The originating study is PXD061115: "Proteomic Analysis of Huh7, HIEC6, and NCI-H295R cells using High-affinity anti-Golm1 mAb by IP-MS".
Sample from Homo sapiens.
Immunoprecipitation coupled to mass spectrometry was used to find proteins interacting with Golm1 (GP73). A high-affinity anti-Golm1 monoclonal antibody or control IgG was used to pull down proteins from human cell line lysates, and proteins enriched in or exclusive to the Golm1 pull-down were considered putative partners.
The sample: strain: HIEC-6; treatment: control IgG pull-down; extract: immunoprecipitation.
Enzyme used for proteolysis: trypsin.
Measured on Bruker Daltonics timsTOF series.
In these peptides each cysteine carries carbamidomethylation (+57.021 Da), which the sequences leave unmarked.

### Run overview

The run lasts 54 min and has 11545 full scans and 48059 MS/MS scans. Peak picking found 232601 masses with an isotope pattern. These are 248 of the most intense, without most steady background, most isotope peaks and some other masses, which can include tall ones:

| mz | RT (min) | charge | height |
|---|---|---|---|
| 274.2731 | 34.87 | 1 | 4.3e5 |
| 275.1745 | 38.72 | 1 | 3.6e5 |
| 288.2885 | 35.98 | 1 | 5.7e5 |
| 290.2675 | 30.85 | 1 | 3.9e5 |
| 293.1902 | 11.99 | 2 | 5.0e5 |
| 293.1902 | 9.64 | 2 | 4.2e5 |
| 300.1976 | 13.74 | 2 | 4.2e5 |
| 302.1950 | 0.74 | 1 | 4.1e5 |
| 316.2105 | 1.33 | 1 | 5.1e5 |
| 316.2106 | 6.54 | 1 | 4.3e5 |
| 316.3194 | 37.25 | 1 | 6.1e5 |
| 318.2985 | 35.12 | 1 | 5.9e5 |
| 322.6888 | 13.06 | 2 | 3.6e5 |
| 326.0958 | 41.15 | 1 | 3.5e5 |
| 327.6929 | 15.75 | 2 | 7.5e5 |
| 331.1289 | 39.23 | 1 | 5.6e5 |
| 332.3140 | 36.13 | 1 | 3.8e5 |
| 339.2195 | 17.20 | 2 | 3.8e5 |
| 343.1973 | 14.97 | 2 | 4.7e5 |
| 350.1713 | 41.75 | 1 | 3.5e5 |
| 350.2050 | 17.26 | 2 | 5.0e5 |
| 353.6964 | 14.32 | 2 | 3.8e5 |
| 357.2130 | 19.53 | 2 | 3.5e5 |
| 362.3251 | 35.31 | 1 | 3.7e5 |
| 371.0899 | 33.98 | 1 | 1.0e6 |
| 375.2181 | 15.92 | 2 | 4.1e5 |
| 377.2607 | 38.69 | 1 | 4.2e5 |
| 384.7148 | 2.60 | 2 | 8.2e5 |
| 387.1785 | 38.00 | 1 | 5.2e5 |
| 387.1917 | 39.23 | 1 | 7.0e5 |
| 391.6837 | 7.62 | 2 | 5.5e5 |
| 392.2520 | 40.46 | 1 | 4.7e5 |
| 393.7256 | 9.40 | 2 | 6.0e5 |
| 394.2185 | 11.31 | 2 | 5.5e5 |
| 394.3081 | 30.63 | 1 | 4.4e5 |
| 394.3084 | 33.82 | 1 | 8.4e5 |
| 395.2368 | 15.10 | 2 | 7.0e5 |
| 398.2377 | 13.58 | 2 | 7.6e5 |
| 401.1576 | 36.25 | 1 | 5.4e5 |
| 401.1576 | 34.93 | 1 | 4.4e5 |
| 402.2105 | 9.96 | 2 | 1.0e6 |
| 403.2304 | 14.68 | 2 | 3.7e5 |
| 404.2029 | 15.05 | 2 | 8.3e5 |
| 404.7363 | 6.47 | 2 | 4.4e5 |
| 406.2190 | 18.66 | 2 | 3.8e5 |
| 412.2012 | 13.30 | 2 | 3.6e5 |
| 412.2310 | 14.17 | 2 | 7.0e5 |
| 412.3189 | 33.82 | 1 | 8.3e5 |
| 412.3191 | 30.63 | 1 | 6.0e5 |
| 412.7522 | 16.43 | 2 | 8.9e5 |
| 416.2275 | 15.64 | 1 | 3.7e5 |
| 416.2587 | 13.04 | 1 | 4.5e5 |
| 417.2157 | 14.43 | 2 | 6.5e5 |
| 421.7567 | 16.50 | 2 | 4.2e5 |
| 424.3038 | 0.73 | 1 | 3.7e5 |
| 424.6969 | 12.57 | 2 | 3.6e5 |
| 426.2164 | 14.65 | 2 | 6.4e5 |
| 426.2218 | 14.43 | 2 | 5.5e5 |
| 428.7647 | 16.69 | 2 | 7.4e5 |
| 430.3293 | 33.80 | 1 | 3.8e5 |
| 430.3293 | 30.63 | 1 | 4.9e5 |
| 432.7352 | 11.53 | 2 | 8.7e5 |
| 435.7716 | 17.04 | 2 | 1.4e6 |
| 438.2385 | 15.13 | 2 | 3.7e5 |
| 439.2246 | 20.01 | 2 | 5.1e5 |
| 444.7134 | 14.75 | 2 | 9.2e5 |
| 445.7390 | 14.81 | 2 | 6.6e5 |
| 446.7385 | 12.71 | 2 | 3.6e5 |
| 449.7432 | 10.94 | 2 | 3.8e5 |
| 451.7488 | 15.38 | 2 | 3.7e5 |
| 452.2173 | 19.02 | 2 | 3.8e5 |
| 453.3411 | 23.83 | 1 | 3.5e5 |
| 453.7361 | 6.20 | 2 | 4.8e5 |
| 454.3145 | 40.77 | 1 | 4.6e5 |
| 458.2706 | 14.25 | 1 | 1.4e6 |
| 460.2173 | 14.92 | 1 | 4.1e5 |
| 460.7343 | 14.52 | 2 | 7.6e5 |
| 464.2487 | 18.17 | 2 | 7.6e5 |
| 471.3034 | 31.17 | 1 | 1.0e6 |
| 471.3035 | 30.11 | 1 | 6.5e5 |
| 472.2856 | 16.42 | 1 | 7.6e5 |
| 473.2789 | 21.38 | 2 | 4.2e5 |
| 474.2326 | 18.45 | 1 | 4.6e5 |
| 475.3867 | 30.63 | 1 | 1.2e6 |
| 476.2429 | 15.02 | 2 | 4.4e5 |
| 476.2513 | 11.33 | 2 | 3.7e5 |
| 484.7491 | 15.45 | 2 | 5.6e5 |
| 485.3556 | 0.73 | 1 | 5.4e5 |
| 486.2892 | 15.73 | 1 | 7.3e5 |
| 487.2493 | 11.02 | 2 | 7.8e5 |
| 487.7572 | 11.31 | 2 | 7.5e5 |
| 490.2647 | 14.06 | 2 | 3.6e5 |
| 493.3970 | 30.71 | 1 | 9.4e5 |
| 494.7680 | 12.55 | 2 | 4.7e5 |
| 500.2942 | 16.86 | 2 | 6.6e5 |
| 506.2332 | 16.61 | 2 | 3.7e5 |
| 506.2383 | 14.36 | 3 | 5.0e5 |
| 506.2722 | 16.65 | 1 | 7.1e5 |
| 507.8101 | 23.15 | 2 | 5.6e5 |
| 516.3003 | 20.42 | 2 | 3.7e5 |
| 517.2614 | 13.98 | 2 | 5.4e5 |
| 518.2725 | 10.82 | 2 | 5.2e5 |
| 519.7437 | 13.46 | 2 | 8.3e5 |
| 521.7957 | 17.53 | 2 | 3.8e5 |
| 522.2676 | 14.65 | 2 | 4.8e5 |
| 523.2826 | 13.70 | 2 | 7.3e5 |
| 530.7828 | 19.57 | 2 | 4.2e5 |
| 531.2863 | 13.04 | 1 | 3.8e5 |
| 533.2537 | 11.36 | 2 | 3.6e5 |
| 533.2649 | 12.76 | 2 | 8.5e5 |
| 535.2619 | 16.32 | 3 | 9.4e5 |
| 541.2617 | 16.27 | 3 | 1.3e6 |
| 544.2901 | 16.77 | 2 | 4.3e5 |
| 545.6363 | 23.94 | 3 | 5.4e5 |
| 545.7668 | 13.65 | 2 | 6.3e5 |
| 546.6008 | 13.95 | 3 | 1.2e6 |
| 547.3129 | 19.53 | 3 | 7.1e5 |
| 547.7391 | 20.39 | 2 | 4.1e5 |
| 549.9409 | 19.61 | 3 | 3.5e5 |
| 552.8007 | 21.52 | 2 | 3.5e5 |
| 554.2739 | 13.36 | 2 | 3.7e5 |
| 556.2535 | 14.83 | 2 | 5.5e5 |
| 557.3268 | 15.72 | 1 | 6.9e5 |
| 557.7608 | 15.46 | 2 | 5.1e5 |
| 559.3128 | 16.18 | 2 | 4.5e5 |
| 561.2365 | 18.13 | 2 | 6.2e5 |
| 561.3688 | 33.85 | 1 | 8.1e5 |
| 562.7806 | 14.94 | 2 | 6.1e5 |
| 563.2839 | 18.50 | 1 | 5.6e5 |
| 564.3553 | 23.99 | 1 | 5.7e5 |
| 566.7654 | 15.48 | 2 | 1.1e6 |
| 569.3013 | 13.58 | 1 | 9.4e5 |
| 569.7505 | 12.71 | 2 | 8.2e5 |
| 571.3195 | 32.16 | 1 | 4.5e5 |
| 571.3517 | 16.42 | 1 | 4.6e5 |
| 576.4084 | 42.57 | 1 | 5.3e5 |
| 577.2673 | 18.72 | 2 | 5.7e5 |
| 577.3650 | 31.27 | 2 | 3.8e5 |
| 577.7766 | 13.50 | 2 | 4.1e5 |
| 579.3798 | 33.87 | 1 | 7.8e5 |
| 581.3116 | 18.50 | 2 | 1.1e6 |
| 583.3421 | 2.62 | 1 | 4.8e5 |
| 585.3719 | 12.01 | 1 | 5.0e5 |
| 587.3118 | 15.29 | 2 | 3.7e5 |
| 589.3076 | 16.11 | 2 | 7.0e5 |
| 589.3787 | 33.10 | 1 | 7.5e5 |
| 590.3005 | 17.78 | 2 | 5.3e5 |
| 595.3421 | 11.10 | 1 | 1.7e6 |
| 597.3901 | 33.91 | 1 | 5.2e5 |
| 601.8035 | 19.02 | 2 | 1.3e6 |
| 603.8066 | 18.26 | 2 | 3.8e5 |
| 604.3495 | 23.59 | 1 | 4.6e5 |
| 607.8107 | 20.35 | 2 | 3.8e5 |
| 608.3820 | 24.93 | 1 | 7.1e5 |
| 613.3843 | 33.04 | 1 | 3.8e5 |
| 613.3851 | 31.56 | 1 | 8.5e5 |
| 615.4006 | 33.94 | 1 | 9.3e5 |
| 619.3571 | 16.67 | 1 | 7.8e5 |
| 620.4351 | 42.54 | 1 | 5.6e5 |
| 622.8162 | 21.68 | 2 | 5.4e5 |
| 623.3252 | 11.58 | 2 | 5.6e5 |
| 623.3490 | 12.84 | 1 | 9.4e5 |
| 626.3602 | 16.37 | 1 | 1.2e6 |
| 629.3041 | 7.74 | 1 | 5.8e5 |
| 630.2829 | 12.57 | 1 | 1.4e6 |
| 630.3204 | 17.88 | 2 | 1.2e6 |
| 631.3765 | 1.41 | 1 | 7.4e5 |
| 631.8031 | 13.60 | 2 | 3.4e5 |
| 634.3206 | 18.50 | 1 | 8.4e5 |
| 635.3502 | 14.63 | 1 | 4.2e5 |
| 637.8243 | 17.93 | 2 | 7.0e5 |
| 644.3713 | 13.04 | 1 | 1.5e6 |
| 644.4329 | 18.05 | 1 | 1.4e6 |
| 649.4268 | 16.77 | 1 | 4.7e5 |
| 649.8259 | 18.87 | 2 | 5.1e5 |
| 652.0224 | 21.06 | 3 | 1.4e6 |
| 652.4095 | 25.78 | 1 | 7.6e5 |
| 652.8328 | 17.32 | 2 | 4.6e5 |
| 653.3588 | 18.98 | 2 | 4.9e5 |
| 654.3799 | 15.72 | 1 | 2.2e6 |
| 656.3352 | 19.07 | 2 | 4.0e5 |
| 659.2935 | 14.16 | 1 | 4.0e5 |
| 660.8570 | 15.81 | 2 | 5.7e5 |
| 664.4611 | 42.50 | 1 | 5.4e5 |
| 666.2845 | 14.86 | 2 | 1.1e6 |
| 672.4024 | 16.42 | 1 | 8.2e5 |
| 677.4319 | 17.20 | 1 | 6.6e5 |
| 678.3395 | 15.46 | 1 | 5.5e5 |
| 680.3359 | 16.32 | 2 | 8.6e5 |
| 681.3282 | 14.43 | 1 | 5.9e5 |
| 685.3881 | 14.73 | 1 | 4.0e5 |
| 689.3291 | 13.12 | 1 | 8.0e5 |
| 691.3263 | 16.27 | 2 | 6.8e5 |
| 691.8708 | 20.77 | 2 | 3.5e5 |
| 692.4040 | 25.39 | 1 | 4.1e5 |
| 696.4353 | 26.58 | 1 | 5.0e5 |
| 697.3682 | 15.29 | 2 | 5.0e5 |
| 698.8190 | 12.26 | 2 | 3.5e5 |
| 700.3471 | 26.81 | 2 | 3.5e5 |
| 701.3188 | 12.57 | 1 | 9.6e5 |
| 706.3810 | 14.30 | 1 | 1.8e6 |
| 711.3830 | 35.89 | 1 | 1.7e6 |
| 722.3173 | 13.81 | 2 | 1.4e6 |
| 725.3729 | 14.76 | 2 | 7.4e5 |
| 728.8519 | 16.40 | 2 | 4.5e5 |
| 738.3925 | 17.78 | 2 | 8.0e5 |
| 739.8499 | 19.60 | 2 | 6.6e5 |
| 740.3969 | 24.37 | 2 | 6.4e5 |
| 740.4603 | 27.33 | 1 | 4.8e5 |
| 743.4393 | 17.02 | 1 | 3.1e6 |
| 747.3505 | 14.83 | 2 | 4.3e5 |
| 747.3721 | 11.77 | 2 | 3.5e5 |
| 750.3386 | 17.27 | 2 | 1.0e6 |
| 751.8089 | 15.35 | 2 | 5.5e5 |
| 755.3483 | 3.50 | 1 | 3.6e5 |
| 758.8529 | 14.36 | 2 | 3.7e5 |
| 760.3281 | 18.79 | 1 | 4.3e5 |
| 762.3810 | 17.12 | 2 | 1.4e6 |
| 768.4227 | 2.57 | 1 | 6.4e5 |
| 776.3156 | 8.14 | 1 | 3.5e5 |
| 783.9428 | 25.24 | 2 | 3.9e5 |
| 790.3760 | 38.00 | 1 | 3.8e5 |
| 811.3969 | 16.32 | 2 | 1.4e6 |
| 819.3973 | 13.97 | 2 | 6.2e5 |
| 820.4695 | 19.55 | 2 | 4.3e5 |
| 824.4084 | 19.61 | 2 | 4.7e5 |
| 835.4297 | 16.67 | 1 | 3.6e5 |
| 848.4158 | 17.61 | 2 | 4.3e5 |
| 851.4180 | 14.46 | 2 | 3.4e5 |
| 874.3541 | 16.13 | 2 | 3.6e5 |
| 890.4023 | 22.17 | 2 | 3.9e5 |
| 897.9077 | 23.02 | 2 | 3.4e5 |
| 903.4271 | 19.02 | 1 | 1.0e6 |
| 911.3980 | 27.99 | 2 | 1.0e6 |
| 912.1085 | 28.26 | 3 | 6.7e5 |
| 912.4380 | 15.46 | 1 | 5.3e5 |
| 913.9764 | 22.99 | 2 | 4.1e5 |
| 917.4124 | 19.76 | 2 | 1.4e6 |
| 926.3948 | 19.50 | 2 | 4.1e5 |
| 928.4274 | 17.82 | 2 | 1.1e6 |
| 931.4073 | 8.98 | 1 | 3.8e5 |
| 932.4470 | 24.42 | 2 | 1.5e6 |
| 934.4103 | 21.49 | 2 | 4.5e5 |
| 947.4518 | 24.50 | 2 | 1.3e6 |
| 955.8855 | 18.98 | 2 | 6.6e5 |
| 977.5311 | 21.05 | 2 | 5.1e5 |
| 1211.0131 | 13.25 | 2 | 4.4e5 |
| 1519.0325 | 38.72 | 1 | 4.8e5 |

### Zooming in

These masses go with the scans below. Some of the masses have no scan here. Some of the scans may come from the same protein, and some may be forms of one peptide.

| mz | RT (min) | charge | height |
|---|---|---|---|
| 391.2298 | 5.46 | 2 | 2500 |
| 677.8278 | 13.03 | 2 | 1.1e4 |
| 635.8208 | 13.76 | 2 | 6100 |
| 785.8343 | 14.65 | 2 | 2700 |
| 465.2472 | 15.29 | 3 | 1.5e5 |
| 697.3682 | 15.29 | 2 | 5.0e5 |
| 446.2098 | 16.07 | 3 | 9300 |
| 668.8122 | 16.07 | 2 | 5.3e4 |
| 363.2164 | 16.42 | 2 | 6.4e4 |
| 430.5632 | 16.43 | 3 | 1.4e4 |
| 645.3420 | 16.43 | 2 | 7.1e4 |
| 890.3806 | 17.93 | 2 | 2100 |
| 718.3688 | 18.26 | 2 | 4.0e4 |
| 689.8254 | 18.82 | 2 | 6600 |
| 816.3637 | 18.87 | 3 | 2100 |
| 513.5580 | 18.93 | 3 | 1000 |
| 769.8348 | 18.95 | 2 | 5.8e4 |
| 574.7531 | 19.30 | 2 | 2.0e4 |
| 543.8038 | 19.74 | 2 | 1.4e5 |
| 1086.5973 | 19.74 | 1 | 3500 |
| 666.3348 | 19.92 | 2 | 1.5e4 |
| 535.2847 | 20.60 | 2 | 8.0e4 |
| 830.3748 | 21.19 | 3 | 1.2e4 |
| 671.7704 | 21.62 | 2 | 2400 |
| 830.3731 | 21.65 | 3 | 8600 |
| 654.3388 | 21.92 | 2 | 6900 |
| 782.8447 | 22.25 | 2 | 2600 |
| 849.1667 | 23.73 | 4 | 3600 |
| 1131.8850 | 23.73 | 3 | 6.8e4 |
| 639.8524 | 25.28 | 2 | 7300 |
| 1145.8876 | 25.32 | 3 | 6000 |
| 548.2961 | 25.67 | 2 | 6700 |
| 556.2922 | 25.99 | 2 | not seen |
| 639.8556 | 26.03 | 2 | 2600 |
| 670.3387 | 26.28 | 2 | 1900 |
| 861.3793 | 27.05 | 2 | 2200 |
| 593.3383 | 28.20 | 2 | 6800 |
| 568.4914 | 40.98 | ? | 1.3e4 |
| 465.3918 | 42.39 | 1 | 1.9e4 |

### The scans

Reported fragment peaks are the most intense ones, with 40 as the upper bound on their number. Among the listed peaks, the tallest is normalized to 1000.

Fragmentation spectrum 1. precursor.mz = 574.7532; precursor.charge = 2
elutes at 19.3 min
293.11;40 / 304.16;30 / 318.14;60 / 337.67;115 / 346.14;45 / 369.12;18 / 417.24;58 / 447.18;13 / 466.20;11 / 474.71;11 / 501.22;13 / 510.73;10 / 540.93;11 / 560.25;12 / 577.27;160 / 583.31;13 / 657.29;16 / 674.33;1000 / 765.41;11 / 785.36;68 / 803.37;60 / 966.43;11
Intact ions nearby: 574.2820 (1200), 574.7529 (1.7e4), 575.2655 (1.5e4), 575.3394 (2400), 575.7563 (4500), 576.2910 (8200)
Peak identities:
y2 304.16
y3 417.24
y4 577.27
y5 674.33
y5++ 337.67
y6 803.37
y7 966.43
b3 346.14
y4-NH3 560.25
y6-H2O 785.36
y7-H2O++ 474.71
y8-NH3++ 510.73
a3 318.14
int(YE) 293.11
Best candidate: (-17.03)-QAYEPCLER
Certainty: confident

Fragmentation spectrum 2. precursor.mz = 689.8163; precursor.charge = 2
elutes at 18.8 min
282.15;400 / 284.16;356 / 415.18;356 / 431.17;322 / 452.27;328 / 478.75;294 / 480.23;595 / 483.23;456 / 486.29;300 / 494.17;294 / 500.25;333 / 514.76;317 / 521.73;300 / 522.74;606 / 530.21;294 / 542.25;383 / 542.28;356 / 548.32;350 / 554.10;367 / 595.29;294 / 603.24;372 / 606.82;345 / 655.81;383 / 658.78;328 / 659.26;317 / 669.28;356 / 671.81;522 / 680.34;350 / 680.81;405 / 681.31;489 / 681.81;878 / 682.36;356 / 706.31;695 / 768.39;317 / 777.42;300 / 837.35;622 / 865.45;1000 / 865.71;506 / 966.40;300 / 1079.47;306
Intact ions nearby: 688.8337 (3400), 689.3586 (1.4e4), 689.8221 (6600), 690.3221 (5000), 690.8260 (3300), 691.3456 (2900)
Peak identities:
y6 706.31
y7 837.35
y8 966.40
y9 1079.47
b4 542.28
y10-H2O++ 595.29
b2-H2O 282.15
precursor-H2O++ 680.81
precursor-NH3++ 681.31
Best candidate: (+42.01)-EKLEMEMEAAR
Certainty: unlikely

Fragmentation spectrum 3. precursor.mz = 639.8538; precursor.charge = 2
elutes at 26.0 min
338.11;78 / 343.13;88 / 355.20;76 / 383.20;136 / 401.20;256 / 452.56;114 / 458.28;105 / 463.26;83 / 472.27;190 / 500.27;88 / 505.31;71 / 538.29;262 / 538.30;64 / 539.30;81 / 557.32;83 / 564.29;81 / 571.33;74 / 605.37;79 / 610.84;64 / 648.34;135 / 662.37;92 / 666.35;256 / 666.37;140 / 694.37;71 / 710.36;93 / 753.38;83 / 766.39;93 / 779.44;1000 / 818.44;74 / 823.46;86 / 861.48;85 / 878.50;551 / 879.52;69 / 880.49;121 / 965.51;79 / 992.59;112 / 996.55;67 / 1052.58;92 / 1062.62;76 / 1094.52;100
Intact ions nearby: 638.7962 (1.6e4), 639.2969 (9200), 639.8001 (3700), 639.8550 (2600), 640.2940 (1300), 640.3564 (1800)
Peak identities:
y5 666.35
y6 779.44
y7 878.50
y9 1062.62
b4 401.20
b5 500.27
y5-H2O 648.34
y7-NH3 861.48
a5 472.27
Best candidate: (+42.01)-SSALVIQSYIR
Certainty: probable

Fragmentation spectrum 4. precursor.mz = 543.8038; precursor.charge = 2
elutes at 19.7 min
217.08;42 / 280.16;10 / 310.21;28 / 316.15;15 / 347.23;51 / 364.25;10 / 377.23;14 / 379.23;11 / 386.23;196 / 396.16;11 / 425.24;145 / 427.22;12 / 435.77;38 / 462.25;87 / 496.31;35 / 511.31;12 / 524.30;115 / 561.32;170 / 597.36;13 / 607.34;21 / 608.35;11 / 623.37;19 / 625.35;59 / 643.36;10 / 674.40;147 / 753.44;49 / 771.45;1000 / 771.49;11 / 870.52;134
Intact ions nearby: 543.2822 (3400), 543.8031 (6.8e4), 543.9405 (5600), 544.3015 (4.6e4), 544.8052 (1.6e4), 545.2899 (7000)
Peak identities:
y3 347.23
y4 462.25
y5 561.32
y6 674.40
y7 771.45
y7++ 386.23
y8 870.52
y8++ 435.77
b2 217.08
b3 316.15
b6 625.35
y7-H2O 753.44
y7-H2O++ 377.23
b6-H2O 607.34
a6 597.36
int(VPL) 310.21
int(PLVD) 425.24
int(PLVDV) 524.30
Best candidate: SEVPLVDVTK
Certainty: confident

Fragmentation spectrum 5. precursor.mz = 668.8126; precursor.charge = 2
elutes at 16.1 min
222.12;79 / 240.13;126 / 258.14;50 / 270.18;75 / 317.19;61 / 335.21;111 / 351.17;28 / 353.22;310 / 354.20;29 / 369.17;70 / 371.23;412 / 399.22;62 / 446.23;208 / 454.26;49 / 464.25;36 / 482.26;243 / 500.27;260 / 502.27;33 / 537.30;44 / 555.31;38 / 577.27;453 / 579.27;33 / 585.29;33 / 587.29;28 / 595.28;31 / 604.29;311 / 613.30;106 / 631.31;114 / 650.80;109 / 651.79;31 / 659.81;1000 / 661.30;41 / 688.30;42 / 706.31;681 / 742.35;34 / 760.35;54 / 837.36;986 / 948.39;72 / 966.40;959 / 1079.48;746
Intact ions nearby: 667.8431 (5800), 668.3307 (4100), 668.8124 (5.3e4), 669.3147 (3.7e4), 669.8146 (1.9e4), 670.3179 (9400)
Peak identities:
y3 317.19
y4 446.23
y5 577.27
y6 706.31
y7 837.36
y8 966.40
y9 1079.48
y10++ 604.29
b2 258.14
b3 371.23
b4 500.27
b5 631.31
b6 760.35
y6-H2O 688.30
y8-H2O 948.39
y10-H2O++ 595.28
b2-H2O 240.13
b3-H2O 353.22
b3-NH3 354.20
b4-H2O 482.26
b5-H2O 613.30
b6-H2O 742.35
precursor-H2O++ 659.81
Best candidate: EKLEMEMEAAR
Certainty: confident

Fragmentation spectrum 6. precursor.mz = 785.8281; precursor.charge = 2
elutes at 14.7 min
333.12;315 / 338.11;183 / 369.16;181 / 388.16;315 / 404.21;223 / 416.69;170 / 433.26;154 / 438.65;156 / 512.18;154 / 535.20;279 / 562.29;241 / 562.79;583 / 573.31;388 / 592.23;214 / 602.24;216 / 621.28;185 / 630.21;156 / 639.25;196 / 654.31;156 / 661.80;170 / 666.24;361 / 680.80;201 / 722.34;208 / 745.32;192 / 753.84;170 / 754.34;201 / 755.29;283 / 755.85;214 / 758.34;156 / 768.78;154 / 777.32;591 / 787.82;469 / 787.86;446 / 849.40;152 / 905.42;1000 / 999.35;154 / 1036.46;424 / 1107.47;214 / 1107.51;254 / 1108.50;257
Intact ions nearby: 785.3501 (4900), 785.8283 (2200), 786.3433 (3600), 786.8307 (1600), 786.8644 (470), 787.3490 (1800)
Peak identities:
y5 573.31
y9 905.42
y10 1036.46
y11 1107.51
b3 333.12
b5 535.20
b6 666.24
b6-CH4SO 602.24
precursor-NH3++ 777.32
int(GQMA) 388.16
y11 iso1 1108.50
Best candidate: M(+15.99)GQMAMGGAM(+15.99)GINNR
Certainty: likely
Not ruled out: MGQM(+15.99)AMGGAM(+15.99)GINNR [unlikely]

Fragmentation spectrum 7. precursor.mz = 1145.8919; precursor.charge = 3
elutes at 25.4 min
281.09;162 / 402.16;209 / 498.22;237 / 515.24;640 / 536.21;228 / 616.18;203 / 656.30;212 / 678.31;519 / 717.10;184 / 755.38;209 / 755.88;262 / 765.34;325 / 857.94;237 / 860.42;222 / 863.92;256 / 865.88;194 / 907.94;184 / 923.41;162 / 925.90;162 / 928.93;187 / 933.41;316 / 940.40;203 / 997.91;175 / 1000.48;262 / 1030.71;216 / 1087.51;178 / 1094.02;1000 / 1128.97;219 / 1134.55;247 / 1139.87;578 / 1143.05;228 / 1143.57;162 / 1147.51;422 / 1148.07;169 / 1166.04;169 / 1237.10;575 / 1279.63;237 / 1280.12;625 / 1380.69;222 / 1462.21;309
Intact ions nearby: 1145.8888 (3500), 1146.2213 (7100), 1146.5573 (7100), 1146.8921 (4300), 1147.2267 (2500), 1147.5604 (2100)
Peak identities:
y14++ 755.38
y19++ 1000.48
y22++ 1143.05
y25++ 1279.63
b4 402.16
b5 515.24
b6 678.31
b7 765.34
b5-NH3 498.22
b8-H2O 860.42
b11-NH3 1134.55
precursor-H2O+++ 1139.87
y14++ iso1 755.88
Best candidate: (+42.01)-QSSGLYSLSSVVSVTSSSQPVTCNVAHPATNTK
Certainty: possible

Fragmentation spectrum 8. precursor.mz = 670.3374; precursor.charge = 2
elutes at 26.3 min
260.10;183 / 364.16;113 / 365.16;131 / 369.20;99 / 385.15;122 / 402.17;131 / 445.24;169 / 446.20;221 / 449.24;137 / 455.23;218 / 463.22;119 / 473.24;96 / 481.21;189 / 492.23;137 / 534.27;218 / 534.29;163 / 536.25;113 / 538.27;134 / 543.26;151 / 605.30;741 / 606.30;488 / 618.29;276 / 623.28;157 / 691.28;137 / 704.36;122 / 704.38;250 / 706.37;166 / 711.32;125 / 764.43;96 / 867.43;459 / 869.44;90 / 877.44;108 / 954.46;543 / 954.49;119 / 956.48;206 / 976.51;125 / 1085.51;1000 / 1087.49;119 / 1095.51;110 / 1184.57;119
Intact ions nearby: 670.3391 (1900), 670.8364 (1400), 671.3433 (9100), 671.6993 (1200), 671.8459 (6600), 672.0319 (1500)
Peak identities:
y3 364.16
y4 463.22
y5 534.27
y6 605.30
y7 704.38
y8 867.43
y9 954.46
y10 1085.51
y10++ 543.26
y11 1184.57
b4 473.24
b8 877.44
b9 976.51
y4-NH3 446.20
b4-H2O 455.23
b5-H2O 618.29
int(VC) 260.10
int(VMSY) 481.21
Best candidate: (+42.01)-LVMSYVAAVCGK
Certainty: probable

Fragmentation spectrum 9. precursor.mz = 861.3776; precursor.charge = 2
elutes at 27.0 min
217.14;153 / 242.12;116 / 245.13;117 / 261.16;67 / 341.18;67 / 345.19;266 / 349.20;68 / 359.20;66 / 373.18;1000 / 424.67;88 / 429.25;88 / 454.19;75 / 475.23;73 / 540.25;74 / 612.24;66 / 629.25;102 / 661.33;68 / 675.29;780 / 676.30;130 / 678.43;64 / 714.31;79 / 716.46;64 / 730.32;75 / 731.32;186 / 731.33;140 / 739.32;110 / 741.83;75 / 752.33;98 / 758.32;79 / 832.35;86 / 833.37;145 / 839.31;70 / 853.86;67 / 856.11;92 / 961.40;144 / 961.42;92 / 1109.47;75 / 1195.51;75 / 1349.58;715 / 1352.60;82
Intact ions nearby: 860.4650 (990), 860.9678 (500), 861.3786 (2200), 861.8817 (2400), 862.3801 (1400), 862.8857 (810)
Peak identities:
y4 540.25
y6 832.35
y7 961.42
y9 1195.51
y11 1349.58
y11++ 675.29
y12++ 739.32
b2 245.13
b3 373.18
y12-H2O++ 730.32
a2 217.14
a3 345.19
Best candidate: (+26.02)-FAQPGSFEYEYAMR
Certainty: possible

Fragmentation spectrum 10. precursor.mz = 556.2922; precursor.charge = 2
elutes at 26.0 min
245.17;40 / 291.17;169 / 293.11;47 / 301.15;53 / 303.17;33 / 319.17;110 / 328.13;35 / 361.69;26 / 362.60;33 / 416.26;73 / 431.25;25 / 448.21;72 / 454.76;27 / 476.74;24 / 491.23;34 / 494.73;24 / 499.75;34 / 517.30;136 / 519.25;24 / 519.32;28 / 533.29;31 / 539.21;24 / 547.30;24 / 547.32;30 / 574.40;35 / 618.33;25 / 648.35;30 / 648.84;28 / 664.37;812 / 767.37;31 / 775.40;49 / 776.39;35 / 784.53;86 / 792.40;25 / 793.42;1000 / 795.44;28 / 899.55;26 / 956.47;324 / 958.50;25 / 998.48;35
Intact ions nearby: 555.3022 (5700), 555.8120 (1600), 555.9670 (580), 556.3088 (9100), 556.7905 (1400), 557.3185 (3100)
Peak identities:
y2 303.17
y3 416.26
y4 517.30
y5 664.37
y6 793.42
y7 956.47
b2 319.17
b3 448.21
y6-H2O 775.40
y6-NH3 776.39
b2-H2O 301.15
a2 291.17
precursor-H2O++ 547.30
int(YE) 293.11
Best candidate: (+42.01)-IYEFTLQR
Certainty: likely

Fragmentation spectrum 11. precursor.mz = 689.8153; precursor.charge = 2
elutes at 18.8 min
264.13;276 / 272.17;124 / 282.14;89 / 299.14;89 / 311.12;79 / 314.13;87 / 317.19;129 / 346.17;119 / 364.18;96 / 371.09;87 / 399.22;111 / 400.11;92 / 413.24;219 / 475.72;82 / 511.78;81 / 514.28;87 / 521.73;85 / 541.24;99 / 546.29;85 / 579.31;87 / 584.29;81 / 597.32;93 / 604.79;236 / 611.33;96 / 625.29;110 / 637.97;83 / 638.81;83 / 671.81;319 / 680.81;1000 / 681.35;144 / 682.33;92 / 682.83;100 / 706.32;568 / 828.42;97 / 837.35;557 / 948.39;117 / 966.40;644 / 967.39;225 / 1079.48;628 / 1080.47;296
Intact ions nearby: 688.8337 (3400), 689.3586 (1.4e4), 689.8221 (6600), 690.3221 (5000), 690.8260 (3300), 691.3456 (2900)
Peak identities:
y3 317.19
y6 706.32
y7 837.35
y8 966.40
y9 1079.48
y10++ 625.29
b3 413.24
y8-H2O 948.39
b2-H2O 282.14
precursor-H2O++ 680.81
Best candidate: EK(+42.01)LEMEMEAAR
Certainty: possible
Not ruled out: (+42.01)-EKLEMEMEAAR [possible]

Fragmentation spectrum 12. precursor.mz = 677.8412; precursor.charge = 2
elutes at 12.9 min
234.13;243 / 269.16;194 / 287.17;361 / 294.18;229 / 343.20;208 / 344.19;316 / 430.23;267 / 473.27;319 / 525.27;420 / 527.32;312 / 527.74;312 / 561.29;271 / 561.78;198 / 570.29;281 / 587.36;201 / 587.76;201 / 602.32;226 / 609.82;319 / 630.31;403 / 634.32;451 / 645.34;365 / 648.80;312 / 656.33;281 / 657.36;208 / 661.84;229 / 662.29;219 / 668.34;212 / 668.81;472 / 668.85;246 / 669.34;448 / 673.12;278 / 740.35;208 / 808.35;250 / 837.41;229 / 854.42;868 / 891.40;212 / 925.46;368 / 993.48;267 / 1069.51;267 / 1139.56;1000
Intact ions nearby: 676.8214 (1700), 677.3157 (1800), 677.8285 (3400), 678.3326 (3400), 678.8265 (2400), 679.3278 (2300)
Peak identities:
y4 525.27
y7 854.42
y8 925.46
y10 1139.56
y10++ 570.29
y11++ 634.32
b3 287.17
b4 430.23
b6 630.31
b9 993.48
y3-H2O 344.19
y10-NH3++ 561.78
b3-H2O 269.16
precursor-H2O++ 668.85
precursor-NH3++ 669.34
int(KAE(+14.02)) 343.20
Best candidate: SKAE(+14.02)AESLYQSK
Certainty: probable

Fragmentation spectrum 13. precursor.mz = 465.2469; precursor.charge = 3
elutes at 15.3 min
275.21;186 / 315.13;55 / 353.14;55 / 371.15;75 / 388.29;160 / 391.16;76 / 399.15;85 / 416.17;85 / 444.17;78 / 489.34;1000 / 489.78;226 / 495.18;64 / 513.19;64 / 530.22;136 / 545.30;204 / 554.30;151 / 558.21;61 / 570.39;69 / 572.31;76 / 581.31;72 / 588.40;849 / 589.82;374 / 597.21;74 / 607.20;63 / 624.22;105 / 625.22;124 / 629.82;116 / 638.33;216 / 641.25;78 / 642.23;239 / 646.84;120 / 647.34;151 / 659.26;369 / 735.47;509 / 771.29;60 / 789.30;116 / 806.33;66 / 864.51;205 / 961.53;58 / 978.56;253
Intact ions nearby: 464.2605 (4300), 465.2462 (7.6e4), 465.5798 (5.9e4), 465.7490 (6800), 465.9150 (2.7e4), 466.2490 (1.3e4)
Peak identities:
y2 275.21
y3 388.29
y4 489.34
y5 588.40
y6 735.47
y7 864.51
y8 978.56
y8++ 489.78
y9++ 554.30
y10++ 589.82
y11++ 646.84
b4 416.17
b5 530.22
b6 659.26
b7 806.33
y5-H2O 570.39
y8-NH3 961.53
y9-H2O++ 545.30
y10-NH3++ 581.31
y11-NH3++ 638.33
b4-NH3 399.15
b5-NH3 513.19
b6-H2O 641.25
b6-NH3 642.23
b7-NH3 789.30
int(NAE) 315.13
int(NEF) 391.16
int(AENE) 444.17
y11++ iso1 647.34
Best candidate: TNAENEFVTIKK
Certainty: confident

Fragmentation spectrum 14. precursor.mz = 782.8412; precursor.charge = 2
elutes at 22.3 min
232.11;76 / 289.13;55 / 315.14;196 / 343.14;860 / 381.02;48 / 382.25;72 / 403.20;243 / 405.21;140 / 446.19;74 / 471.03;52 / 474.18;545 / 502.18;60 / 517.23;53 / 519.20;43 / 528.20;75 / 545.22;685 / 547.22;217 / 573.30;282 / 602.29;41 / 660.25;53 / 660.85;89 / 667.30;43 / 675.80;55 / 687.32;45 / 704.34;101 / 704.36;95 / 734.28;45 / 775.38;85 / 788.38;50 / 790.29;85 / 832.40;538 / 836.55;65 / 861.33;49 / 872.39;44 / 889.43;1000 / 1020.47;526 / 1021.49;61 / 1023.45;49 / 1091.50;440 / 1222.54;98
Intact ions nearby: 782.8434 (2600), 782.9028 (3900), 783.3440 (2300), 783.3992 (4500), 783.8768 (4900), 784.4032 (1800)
Peak identities:
y3 403.20
y5 573.30
y6 704.34
y7 775.38
y8 832.40
y9 889.43
y10 1020.47
y11 1091.50
y12 1222.54
y13++ 675.80
b3 343.14
b4 474.18
b5 545.22
b8 790.29
b9 861.33
y6-NH3 687.32
y9-NH3 872.39
y13-NH3++ 667.30
b5-NH3 528.20
a3 315.14
a4 446.19
Best candidate: (+26.02)-MGQMAMGGAMGINNR
Certainty: probable

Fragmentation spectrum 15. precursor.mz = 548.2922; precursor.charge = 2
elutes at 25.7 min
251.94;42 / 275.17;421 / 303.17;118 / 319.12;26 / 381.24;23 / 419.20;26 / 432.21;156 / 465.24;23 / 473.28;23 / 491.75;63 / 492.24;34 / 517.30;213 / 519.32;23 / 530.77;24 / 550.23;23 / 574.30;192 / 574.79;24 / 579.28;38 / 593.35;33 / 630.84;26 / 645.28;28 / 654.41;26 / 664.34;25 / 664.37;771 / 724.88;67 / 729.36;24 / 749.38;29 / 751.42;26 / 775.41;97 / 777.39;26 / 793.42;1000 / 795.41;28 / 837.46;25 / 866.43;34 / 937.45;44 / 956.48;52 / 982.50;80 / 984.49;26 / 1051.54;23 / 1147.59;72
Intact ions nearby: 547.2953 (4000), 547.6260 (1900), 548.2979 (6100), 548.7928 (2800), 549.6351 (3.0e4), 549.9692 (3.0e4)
Peak identities:
y4 517.30
y5 664.37
y7 956.48
b2 303.17
b3 432.21
b4 579.28
b6 793.42
b6-H2O 775.41
a2 275.17
Best candidate: (+26.02)-IYEFTLQR
Certainty: likely

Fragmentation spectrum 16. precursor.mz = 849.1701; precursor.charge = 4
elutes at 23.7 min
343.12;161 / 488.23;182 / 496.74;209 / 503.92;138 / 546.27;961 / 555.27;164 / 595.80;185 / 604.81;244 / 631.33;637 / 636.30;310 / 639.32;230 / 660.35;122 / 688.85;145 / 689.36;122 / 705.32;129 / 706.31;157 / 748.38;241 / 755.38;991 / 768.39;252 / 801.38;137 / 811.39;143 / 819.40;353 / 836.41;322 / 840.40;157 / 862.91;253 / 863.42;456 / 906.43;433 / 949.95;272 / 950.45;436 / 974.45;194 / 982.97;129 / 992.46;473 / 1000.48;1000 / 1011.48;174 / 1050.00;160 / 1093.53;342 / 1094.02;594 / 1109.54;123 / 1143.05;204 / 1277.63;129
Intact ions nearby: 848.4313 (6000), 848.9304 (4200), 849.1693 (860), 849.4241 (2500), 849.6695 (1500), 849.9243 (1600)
Peak identities:
y6 631.33
y7 768.39
y14++ 755.38
y14+++ 503.92
y15++ 819.40
y16++ 862.91
y17++ 906.43
y18++ 949.95
y19++ 1000.48
y20++ 1050.00
y21++ 1093.53
y22++ 1143.05
b6 636.30
b8 836.41
b11 1109.54
b4-NH3 343.12
b7-H2O 705.32
b7-NH3 706.31
b10-H2O 992.46
b13-H2O 1277.63
y18++ iso1 950.45
y21++ iso1 1094.02
Best candidate: QSSGLYSLSSVVSVTSSSQPVTCNVAHPATNTK
Certainty: probable

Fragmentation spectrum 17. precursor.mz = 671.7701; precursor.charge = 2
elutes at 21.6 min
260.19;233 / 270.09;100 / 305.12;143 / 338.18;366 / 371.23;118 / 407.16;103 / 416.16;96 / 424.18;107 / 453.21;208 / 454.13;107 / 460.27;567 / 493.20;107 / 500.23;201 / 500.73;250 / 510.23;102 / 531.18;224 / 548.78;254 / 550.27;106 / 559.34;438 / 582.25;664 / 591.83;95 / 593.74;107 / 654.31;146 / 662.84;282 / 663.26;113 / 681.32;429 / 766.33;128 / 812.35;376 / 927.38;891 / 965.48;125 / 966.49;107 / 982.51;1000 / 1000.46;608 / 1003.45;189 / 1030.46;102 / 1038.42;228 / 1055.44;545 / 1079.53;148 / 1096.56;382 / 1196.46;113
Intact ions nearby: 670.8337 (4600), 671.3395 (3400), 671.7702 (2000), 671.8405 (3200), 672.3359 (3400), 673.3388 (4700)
Peak identities:
y2 338.18
y3 453.21
y4 582.25
y5 681.32
y6 812.35
y7 927.38
y8 1055.44
b3 416.16
b4 531.18
y8-NH3 1038.42
b2-H2O 270.09
precursor-NH3++ 663.26
Best candidate: (+26.02)-NM(+15.99)QDMVEDYR
Certainty: probable

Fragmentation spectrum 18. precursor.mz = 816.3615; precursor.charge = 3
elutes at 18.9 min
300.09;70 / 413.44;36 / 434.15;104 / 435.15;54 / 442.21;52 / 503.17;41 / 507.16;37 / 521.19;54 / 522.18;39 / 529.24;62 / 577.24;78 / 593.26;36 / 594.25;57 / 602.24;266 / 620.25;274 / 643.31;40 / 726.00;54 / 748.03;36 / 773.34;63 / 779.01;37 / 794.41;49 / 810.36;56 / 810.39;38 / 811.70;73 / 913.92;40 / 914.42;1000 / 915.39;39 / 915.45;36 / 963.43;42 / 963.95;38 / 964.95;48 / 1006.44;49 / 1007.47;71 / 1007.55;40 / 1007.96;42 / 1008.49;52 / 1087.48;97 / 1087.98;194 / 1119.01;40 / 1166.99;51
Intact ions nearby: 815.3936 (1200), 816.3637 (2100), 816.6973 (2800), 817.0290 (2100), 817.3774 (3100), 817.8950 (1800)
Peak identities:
y16++ 914.42
y17++ 963.95
y18++ 1007.47
y19++ 1087.48
b3 434.15
b4 521.19
b5 620.25
b4-H2O 503.17
b5-H2O 602.24
precursor-H2O+++ 810.36
int(CCSV) 507.16
y19++ iso1 1087.98
Best candidate: LCCSVPTSPATTICSSDKFCR
Certainty: possible

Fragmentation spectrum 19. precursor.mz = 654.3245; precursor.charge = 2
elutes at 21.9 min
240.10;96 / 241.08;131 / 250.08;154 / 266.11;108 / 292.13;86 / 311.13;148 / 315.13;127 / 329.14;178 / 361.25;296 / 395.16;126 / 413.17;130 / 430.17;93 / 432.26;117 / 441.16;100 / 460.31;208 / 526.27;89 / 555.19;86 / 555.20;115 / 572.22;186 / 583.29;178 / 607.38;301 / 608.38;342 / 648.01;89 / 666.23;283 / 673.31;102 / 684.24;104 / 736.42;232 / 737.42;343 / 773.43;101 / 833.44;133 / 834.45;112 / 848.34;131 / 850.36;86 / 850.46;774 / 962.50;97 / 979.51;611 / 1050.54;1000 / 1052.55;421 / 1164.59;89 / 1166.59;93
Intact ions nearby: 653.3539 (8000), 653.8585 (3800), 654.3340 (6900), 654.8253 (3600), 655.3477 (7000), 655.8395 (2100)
Peak identities:
y3 361.25
y4 460.31
y5 607.38
y6 736.42
y7 850.46
y8 979.51
y9 1050.54
y10 1164.59
b3 329.14
b5 572.22
b7 848.34
y7-NH3 833.44
b2-H2O 240.10
b2-NH3 241.08
b3-H2O 311.13
b4-NH3 441.16
b5-NH3 555.20
b6-NH3 684.24
Best candidate: (+42.01)-TNAENEFVTIK
Certainty: probable

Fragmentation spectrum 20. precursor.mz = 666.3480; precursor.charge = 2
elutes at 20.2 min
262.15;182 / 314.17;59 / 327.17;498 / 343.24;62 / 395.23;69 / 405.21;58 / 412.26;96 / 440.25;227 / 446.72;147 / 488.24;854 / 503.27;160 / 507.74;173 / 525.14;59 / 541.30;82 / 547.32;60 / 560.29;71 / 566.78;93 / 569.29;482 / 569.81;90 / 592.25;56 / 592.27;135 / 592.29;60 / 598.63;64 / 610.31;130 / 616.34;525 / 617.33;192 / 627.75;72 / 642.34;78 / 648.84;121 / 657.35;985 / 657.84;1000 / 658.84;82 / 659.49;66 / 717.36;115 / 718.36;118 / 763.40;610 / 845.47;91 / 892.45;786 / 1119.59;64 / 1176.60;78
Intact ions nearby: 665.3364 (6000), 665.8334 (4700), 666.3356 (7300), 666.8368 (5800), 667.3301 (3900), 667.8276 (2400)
Peak identities:
y2 262.15
y4 488.24
y5 616.34
y6 763.40
y7 892.45
y7++ 446.72
y8++ 503.27
y9 1119.59
y9++ 560.29
y10 1176.60
b3 327.17
b4 440.25
b5 569.29
precursor-H2O++ 657.35
precursor-NH3++ 657.84
int(EFK) 405.21
Best candidate: (+42.01)-LGNIEFKPESR
Certainty: probable

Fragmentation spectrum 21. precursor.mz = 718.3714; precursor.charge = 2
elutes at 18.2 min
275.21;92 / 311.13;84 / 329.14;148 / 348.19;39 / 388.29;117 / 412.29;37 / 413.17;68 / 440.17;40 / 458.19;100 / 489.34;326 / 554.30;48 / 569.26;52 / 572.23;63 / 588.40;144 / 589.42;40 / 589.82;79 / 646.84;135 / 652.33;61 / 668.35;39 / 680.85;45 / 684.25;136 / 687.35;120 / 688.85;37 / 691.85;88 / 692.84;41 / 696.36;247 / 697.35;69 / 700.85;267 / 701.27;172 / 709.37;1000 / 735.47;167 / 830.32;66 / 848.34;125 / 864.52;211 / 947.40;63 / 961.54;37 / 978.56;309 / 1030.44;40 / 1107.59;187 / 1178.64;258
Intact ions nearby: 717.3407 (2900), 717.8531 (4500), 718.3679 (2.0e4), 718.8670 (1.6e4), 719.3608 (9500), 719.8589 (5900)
Compared with scan 13, the neutral mass is about 42.01 Da heavier. Shared peaks include that scan's y4, y5, y6, y7, y8, y9++, y10++ and y11++. Moved by the same mass: scan 13's b4 to 458.19, b5 to 572.23, b6 to 701.27, b7 to 848.34.
Peak identities:
y2 275.21
y3 388.29
y4 489.34
y5 588.40
y6 735.47
y7 864.52
y8 978.56
y9 1107.59
y9++ 554.30
y10 1178.64
y10++ 589.82
y11++ 646.84
b3 329.14
b4 458.19
b5 572.23
b6 701.27
b7 848.34
b8 947.40
y8-NH3 961.54
b3-H2O 311.13
b4-H2O 440.17
b7-H2O 830.32
b9-H2O 1030.44
precursor-H2O++ 709.37
Best candidate: (+42.01)-TNAENEFVTIKK
Certainty: probable

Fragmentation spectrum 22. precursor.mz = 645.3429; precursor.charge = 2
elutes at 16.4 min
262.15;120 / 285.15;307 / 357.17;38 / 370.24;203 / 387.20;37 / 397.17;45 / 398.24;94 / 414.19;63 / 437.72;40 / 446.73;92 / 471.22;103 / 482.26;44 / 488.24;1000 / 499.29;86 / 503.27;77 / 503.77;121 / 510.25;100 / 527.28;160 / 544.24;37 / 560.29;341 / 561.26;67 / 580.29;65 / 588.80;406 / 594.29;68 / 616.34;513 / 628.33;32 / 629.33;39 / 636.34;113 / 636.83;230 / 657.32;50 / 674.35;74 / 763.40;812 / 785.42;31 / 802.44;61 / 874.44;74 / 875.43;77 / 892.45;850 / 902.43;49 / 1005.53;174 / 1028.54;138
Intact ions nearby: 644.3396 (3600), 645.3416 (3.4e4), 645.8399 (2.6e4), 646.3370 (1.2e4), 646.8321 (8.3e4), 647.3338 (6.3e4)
Relative to scan 20, this peptide measures about 42.01 Da lighter. Recurring here: scan 20's y2, y4, y5, y6, y7, y7++, y8++ and y9++. Moved by the same mass: that scan's b3 to 285.15, b4 to 398.24, b5 to 527.28.
Peak identities:
y2 262.15
y4 488.24
y5 616.34
y6 763.40
y7 892.45
y7++ 446.73
y8 1005.53
y8++ 503.27
y9++ 560.29
y10++ 588.80
b3 285.15
b4 398.24
b5 527.28
b6 674.35
b7 802.44
b9 1028.54
y4-NH3 471.22
y7-H2O 874.44
y7-NH3 875.43
y7-H2O++ 437.72
y10-NH3++ 580.29
b5-NH3 510.25
b6-NH3 657.32
b7-NH3 785.42
a4 370.24
a5 499.29
precursor-H2O++ 636.34
precursor-NH3++ 636.83
int(NIE) 357.17
int(GNIE) 414.19
Best candidate: LGNIEFKPESR
Certainty: confident

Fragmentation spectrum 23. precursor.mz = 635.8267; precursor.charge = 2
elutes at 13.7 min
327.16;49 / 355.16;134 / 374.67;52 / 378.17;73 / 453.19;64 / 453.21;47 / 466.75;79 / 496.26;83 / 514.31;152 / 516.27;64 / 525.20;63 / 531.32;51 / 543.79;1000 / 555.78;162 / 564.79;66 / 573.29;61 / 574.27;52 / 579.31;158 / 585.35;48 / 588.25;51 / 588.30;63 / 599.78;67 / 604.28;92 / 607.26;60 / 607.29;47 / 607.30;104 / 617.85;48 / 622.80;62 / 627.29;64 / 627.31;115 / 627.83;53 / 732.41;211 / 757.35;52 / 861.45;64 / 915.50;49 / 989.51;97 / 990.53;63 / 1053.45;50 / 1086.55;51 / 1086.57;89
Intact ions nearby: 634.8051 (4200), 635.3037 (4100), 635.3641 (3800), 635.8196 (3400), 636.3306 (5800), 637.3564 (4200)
Peak identities:
y4 514.31
y5 585.35
y6 732.41
y7 861.45
y8++ 466.75
y9 989.51
y10 1086.57
y10++ 543.79
y11++ 579.31
b8 757.35
precursor-NH3++ 627.31
int(PGAE) 355.16
Best candidate: (+42.01)-AAPGAEFAPNKR
Certainty: probable

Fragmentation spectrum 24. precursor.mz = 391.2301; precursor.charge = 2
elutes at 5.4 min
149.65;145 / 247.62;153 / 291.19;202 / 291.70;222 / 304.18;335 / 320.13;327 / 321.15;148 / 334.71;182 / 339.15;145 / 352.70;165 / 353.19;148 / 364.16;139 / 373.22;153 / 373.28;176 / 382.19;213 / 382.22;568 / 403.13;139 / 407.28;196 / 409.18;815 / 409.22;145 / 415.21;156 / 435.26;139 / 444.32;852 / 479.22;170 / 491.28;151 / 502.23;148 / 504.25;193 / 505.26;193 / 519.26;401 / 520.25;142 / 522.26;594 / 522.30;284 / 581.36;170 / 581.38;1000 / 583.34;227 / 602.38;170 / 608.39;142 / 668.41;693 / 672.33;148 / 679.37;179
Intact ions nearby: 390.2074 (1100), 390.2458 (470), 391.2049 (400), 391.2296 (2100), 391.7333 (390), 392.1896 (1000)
Peak identities:
y3 373.28
y4 444.32
y5 581.38
y5++ 291.19
y6 668.41
y6++ 334.71
b4 409.18
b5 522.26
b3-H2O 320.13
b5-H2O 504.25
precursor-H2O++ 382.22
Best candidate: (+42.01)-ASHALIK
Certainty: probable

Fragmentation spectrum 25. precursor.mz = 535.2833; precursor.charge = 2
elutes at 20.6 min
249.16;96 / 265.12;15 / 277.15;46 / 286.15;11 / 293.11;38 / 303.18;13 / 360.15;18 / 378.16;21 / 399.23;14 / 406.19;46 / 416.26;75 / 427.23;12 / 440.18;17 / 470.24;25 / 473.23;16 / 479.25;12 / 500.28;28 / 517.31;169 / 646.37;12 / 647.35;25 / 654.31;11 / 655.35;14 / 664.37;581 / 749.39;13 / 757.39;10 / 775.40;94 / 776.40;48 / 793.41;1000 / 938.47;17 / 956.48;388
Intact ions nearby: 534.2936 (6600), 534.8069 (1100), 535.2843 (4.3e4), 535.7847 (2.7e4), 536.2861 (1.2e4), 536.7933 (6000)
Peak identities:
y2 303.18
y3 416.26
y4 517.31
y5 664.37
y6 793.41
y7 956.48
b2 277.15
b3 406.19
b5 654.31
y2-NH3 286.15
y3-NH3 399.23
y4-NH3 500.28
y5-H2O 646.37
y5-NH3 647.35
y6-H2O 775.40
y7-H2O 938.47
a2 249.16
int(YE-CO) 265.12
int(YE) 293.11
int(EFT-H2O) 360.15
int(EFT) 378.16
int(YEF) 440.18
Best candidate: IYEFTLQR
Certainty: confident

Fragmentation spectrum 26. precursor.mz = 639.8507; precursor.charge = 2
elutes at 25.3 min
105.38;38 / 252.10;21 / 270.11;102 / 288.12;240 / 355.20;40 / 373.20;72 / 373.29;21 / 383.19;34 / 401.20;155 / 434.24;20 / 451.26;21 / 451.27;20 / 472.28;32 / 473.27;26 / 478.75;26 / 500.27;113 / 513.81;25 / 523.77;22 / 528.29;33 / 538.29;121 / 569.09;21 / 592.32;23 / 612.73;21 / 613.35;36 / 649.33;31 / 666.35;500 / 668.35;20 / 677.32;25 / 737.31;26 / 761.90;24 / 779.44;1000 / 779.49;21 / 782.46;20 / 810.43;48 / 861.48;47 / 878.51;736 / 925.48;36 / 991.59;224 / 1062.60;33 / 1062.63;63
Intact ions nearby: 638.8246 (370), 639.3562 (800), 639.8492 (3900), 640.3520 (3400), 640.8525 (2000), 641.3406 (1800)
Same precursor as scan 3. The peaks in common include scan 3's b4, b5, y5, y6, y7 and y9.
Peak identities:
y3 451.27
y4 538.29
y5 666.35
y6 779.44
y7 878.51
y8 991.59
y9 1062.63
b3 288.12
b4 401.20
b5 500.27
b6 613.35
y3-NH3 434.24
y5-NH3 649.33
y7-NH3 861.48
b3-H2O 270.11
b4-H2O 383.19
b8-H2O 810.43
a5 472.28
Best candidate: (+42.01)-SSALVIQSYIR
Certainty: probable

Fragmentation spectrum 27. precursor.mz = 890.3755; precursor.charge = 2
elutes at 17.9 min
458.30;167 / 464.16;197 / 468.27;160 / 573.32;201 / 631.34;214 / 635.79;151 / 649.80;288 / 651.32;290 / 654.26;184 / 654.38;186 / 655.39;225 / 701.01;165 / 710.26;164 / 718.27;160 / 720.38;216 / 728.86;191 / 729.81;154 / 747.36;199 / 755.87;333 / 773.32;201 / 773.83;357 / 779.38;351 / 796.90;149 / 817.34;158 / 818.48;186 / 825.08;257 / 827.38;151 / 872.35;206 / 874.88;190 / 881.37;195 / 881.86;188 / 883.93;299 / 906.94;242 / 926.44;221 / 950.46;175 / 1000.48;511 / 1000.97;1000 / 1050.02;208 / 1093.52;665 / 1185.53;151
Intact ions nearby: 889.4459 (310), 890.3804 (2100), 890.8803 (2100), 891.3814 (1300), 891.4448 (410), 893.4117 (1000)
Peak identities:
y7 651.32
y9 779.38
y10 926.44
y16++ 649.80
y17++ 729.81
y18++ 773.32
b8 710.26
b4-H2O 464.16
precursor-H2O++ 881.37
precursor-NH3++ 881.86
Best candidate: FSSCGGGGGSFGAGGGFGSR(+14.02)
Certainty: unlikely

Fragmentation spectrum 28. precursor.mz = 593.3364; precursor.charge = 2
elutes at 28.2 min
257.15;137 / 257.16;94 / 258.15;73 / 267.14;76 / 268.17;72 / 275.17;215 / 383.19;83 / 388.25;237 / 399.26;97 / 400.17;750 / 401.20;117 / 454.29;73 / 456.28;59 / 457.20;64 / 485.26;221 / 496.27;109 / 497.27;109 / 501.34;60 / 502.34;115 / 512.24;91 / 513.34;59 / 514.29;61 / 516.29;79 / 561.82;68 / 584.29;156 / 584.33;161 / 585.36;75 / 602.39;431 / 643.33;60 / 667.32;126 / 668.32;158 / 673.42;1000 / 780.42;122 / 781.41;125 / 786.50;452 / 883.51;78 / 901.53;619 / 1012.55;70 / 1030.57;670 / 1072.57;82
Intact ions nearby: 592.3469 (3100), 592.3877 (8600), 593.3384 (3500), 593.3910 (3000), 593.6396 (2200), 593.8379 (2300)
Peak identities:
y2 275.17
y3 388.25
y4 501.34
y5 602.39
y6 673.42
y7 786.50
y8 901.53
y9 1030.57
b3 400.17
b5 584.29
y2-H2O 257.16
y9-H2O 1012.55
b2-H2O 267.14
b6-H2O 667.32
a2 257.15
precursor-H2O++ 584.33
int(LATL) 399.26
int(DLAT) 401.20
int(TLIQ) 456.28
Best candidate: (+42.01)-LEDLATLIQK
Certainty: probable

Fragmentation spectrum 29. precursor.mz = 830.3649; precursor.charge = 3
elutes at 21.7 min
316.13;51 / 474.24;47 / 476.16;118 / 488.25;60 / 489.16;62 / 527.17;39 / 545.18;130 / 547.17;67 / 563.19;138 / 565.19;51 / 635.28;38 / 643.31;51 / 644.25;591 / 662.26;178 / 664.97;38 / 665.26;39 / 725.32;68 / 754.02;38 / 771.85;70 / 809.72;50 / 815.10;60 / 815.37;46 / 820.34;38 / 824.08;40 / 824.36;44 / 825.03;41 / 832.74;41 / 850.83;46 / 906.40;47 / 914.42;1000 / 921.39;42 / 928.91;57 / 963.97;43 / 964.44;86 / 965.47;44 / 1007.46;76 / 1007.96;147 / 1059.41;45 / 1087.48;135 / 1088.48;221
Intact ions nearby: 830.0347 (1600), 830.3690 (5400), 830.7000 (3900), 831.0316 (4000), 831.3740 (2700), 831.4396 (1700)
Peak identities:
y13++ 771.85
y14++ 815.37
y16++ 914.42
y18++ 1007.46
y19++ 1087.48
y19+++ 725.32
b2 316.13
b3 476.16
b4 563.19
b5 662.26
b4-H2O 545.18
b5-H2O 644.25
precursor-H2O+++ 824.36
y18++ iso1 1007.96
Best candidate: (+42.01)-LCCSVPTSPATTICSSDKFCR
Certainty: possible

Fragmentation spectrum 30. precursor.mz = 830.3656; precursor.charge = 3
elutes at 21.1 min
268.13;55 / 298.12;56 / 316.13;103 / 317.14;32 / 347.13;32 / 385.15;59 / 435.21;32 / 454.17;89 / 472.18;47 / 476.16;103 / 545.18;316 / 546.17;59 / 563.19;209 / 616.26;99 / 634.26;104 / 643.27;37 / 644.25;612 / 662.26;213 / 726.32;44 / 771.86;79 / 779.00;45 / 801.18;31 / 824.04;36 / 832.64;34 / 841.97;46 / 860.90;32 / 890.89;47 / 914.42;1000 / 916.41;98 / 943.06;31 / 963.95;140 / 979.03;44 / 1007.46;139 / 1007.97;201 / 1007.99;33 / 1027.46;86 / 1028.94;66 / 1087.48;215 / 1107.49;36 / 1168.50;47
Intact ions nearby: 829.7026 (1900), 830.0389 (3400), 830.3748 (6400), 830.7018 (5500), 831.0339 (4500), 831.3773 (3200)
Peak identities:
y13++ 771.86
y16++ 914.42
y17++ 963.95
y18++ 1007.46
y19++ 1087.48
b2 316.13
b3 476.16
b4 563.19
b5 662.26
y2-H2O 317.14
b2-H2O 298.12
b4-H2O 545.18
b5-H2O 644.25
a5 634.26
int(CSV) 347.13
y18++ iso1 1007.97
Best candidate: (+42.01)-LCCSVPTSPATTICSSDKFCR
Certainty: possible

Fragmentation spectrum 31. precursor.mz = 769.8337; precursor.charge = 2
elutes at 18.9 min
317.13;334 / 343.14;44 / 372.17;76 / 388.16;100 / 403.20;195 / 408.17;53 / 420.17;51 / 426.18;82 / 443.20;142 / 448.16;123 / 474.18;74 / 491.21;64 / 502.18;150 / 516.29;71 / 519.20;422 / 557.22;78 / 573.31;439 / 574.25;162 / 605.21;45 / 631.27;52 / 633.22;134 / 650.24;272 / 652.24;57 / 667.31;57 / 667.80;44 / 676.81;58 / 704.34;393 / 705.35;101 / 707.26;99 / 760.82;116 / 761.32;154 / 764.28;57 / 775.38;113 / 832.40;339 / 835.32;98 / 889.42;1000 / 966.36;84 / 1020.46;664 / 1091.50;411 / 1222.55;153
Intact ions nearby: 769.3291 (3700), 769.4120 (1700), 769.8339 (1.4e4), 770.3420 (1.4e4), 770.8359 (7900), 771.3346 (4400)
Relative to scan 14, the neutral mass is about 26.01 Da lighter. Shared peaks include that scan's y3, y5, y7, y8, y9, y10, y11 and y12. Moved by the same mass: scan 14's b3 to 317.13, b4 to 448.16, b5 to 519.20, b8 to 764.28, b9 to 835.32.
Peak identities:
y3 403.20
y4 516.29
y5 573.31
y7 775.38
y8 832.40
y9 889.42
y10 1020.46
y11 1091.50
y12 1222.55
b3 317.13
b4 448.16
b5 519.20
b6 650.24
b7 707.26
b8 764.28
b9 835.32
b10 966.36
b5-NH3 502.18
b6-NH3 633.22
a4 420.17
a5 491.21
precursor-H2O++ 760.82
precursor-NH3++ 761.32
int(GQMA) 388.16
Best candidate: MGQMAMGGAMGINNR
Certainty: confident

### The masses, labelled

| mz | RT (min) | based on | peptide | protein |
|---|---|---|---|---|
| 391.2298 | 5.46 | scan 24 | (+42.01)-ASHALIK | MYO1B |
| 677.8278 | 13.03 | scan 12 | SKAE(+14.02)AESLYQSK | KRT1 (or a close relative), a contaminant |
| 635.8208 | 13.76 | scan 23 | (+42.01)-AAPGAEFAPNKR | NONO |
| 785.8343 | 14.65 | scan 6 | M(+15.99)GQMAMGGAM(+15.99)GINNR (site uncertain) | NONO |
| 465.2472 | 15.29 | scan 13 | TNAENEFVTIKK | KRT1 (or a close relative), a contaminant |
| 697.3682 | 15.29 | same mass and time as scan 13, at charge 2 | TNAENEFVTIKK | KRT1 (or a close relative), a contaminant |
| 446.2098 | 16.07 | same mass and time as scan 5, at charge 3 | EKLEMEMEAAR | NONO |
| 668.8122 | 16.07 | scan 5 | EKLEMEMEAAR | NONO |
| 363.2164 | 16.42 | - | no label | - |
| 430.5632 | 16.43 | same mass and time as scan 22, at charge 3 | LGNIEFKPESR | MYO1B |
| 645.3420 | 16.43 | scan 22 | LGNIEFKPESR | MYO1B |
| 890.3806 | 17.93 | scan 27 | FSSCGGGGGSFGAGGGFGSR(+14.02) (only a guess) | KRT1 (or a close relative), a contaminant, if the peptide is right |
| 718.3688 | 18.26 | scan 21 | (+42.01)-TNAENEFVTIKK | KRT1 (or a close relative), a contaminant |
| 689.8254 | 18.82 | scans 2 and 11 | EK(+42.01)LEMEMEAAR (site uncertain) | NONO |
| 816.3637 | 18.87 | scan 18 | LCCSVPTSPATTICSSDKFCR (uncertain) | - |
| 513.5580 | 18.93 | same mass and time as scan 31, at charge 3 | MGQMAMGGAMGINNR | NONO |
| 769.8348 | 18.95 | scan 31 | MGQMAMGGAMGINNR | NONO |
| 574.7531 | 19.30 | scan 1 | (-17.03)-QAYEPCLER | MYO1B |
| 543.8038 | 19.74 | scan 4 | SEVPLVDVTK | MYO1B |
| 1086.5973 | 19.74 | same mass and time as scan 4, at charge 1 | SEVPLVDVTK | MYO1B |
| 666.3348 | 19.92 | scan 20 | (+42.01)-LGNIEFKPESR | MYO1B |
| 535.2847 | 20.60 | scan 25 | IYEFTLQR | MYO1B |
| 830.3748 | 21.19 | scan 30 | (+42.01)-LCCSVPTSPATTICSSDKFCR (only a guess) | - |
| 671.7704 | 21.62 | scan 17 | (+26.02)-NM(+15.99)QDMVEDYR | KRT1 (or a close relative), a contaminant |
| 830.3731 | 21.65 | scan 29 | (+42.01)-LCCSVPTSPATTICSSDKFCR (only a guess) | - |
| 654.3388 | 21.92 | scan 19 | (+42.01)-TNAENEFVTIK | KRT1 (or a close relative), a contaminant |
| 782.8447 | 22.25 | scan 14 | (+26.02)-MGQMAMGGAMGINNR | NONO |
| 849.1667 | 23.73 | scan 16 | QSSGLYSLSSVVSVTSSSQPVTCNVAHPATNTK | - |
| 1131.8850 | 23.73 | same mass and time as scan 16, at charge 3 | QSSGLYSLSSVVSVTSSSQPVTCNVAHPATNTK | - |
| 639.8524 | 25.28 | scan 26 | (+42.01)-SSALVIQSYIR | MYO1B |
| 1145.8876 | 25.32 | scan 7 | (+42.01)-QSSGLYSLSSVVSVTSSSQPVTCNVAHPATNTK (only a guess) | - |
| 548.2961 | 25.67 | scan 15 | (+26.02)-IYEFTLQR (uncertain) | MYO1B, if the peptide is right |
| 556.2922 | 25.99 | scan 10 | (+42.01)-IYEFTLQR (uncertain) | MYO1B, if the peptide is right |
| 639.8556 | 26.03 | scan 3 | (+42.01)-SSALVIQSYIR | MYO1B |
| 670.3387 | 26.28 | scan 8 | (+42.01)-LVMSYVAAVCGK | MYO1B (or a close relative) |
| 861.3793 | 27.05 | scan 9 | (+26.02)-FAQPGSFEYEYAMR (only a guess) | NONO, if the peptide is right |
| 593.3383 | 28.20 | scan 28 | (+42.01)-LEDLATLIQK | MYO1B |
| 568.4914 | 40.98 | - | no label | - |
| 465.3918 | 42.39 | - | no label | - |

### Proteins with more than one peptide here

- Scans 1, 3, 4, 8, 20, 22, 24, 25, 26 and 28: 8 peptides of Unconventional myosin-Ib (MYO1B, O43795). These scans cover residues 120-131, 281-291, 545-551, 636-644, 704-713, 752-762, 869-876 and 1027-1036 of its 1136 residues. 1 of the peptides could also come from a close relative. Scans 10 and 15 may belong here too.
- Scans 5, 6, 11, 14, 23 and 31: 3 peptides of Non-POU domain-containing octamer-binding protein (NONO, Q15233). These scans cover residues 294-304, 384-398 and 457-468 of its 471 residues. Scans 2 and 9 may belong here too.
- Scans 12, 13, 17, 19 and 21: 4 peptides of Keratin, type II cytoskeletal 1 (KRT1, P04264), a common contaminant. These scans cover residues 258-267, 278-289 and 365-376 of its 644 residues. Scan 27 may belong here too.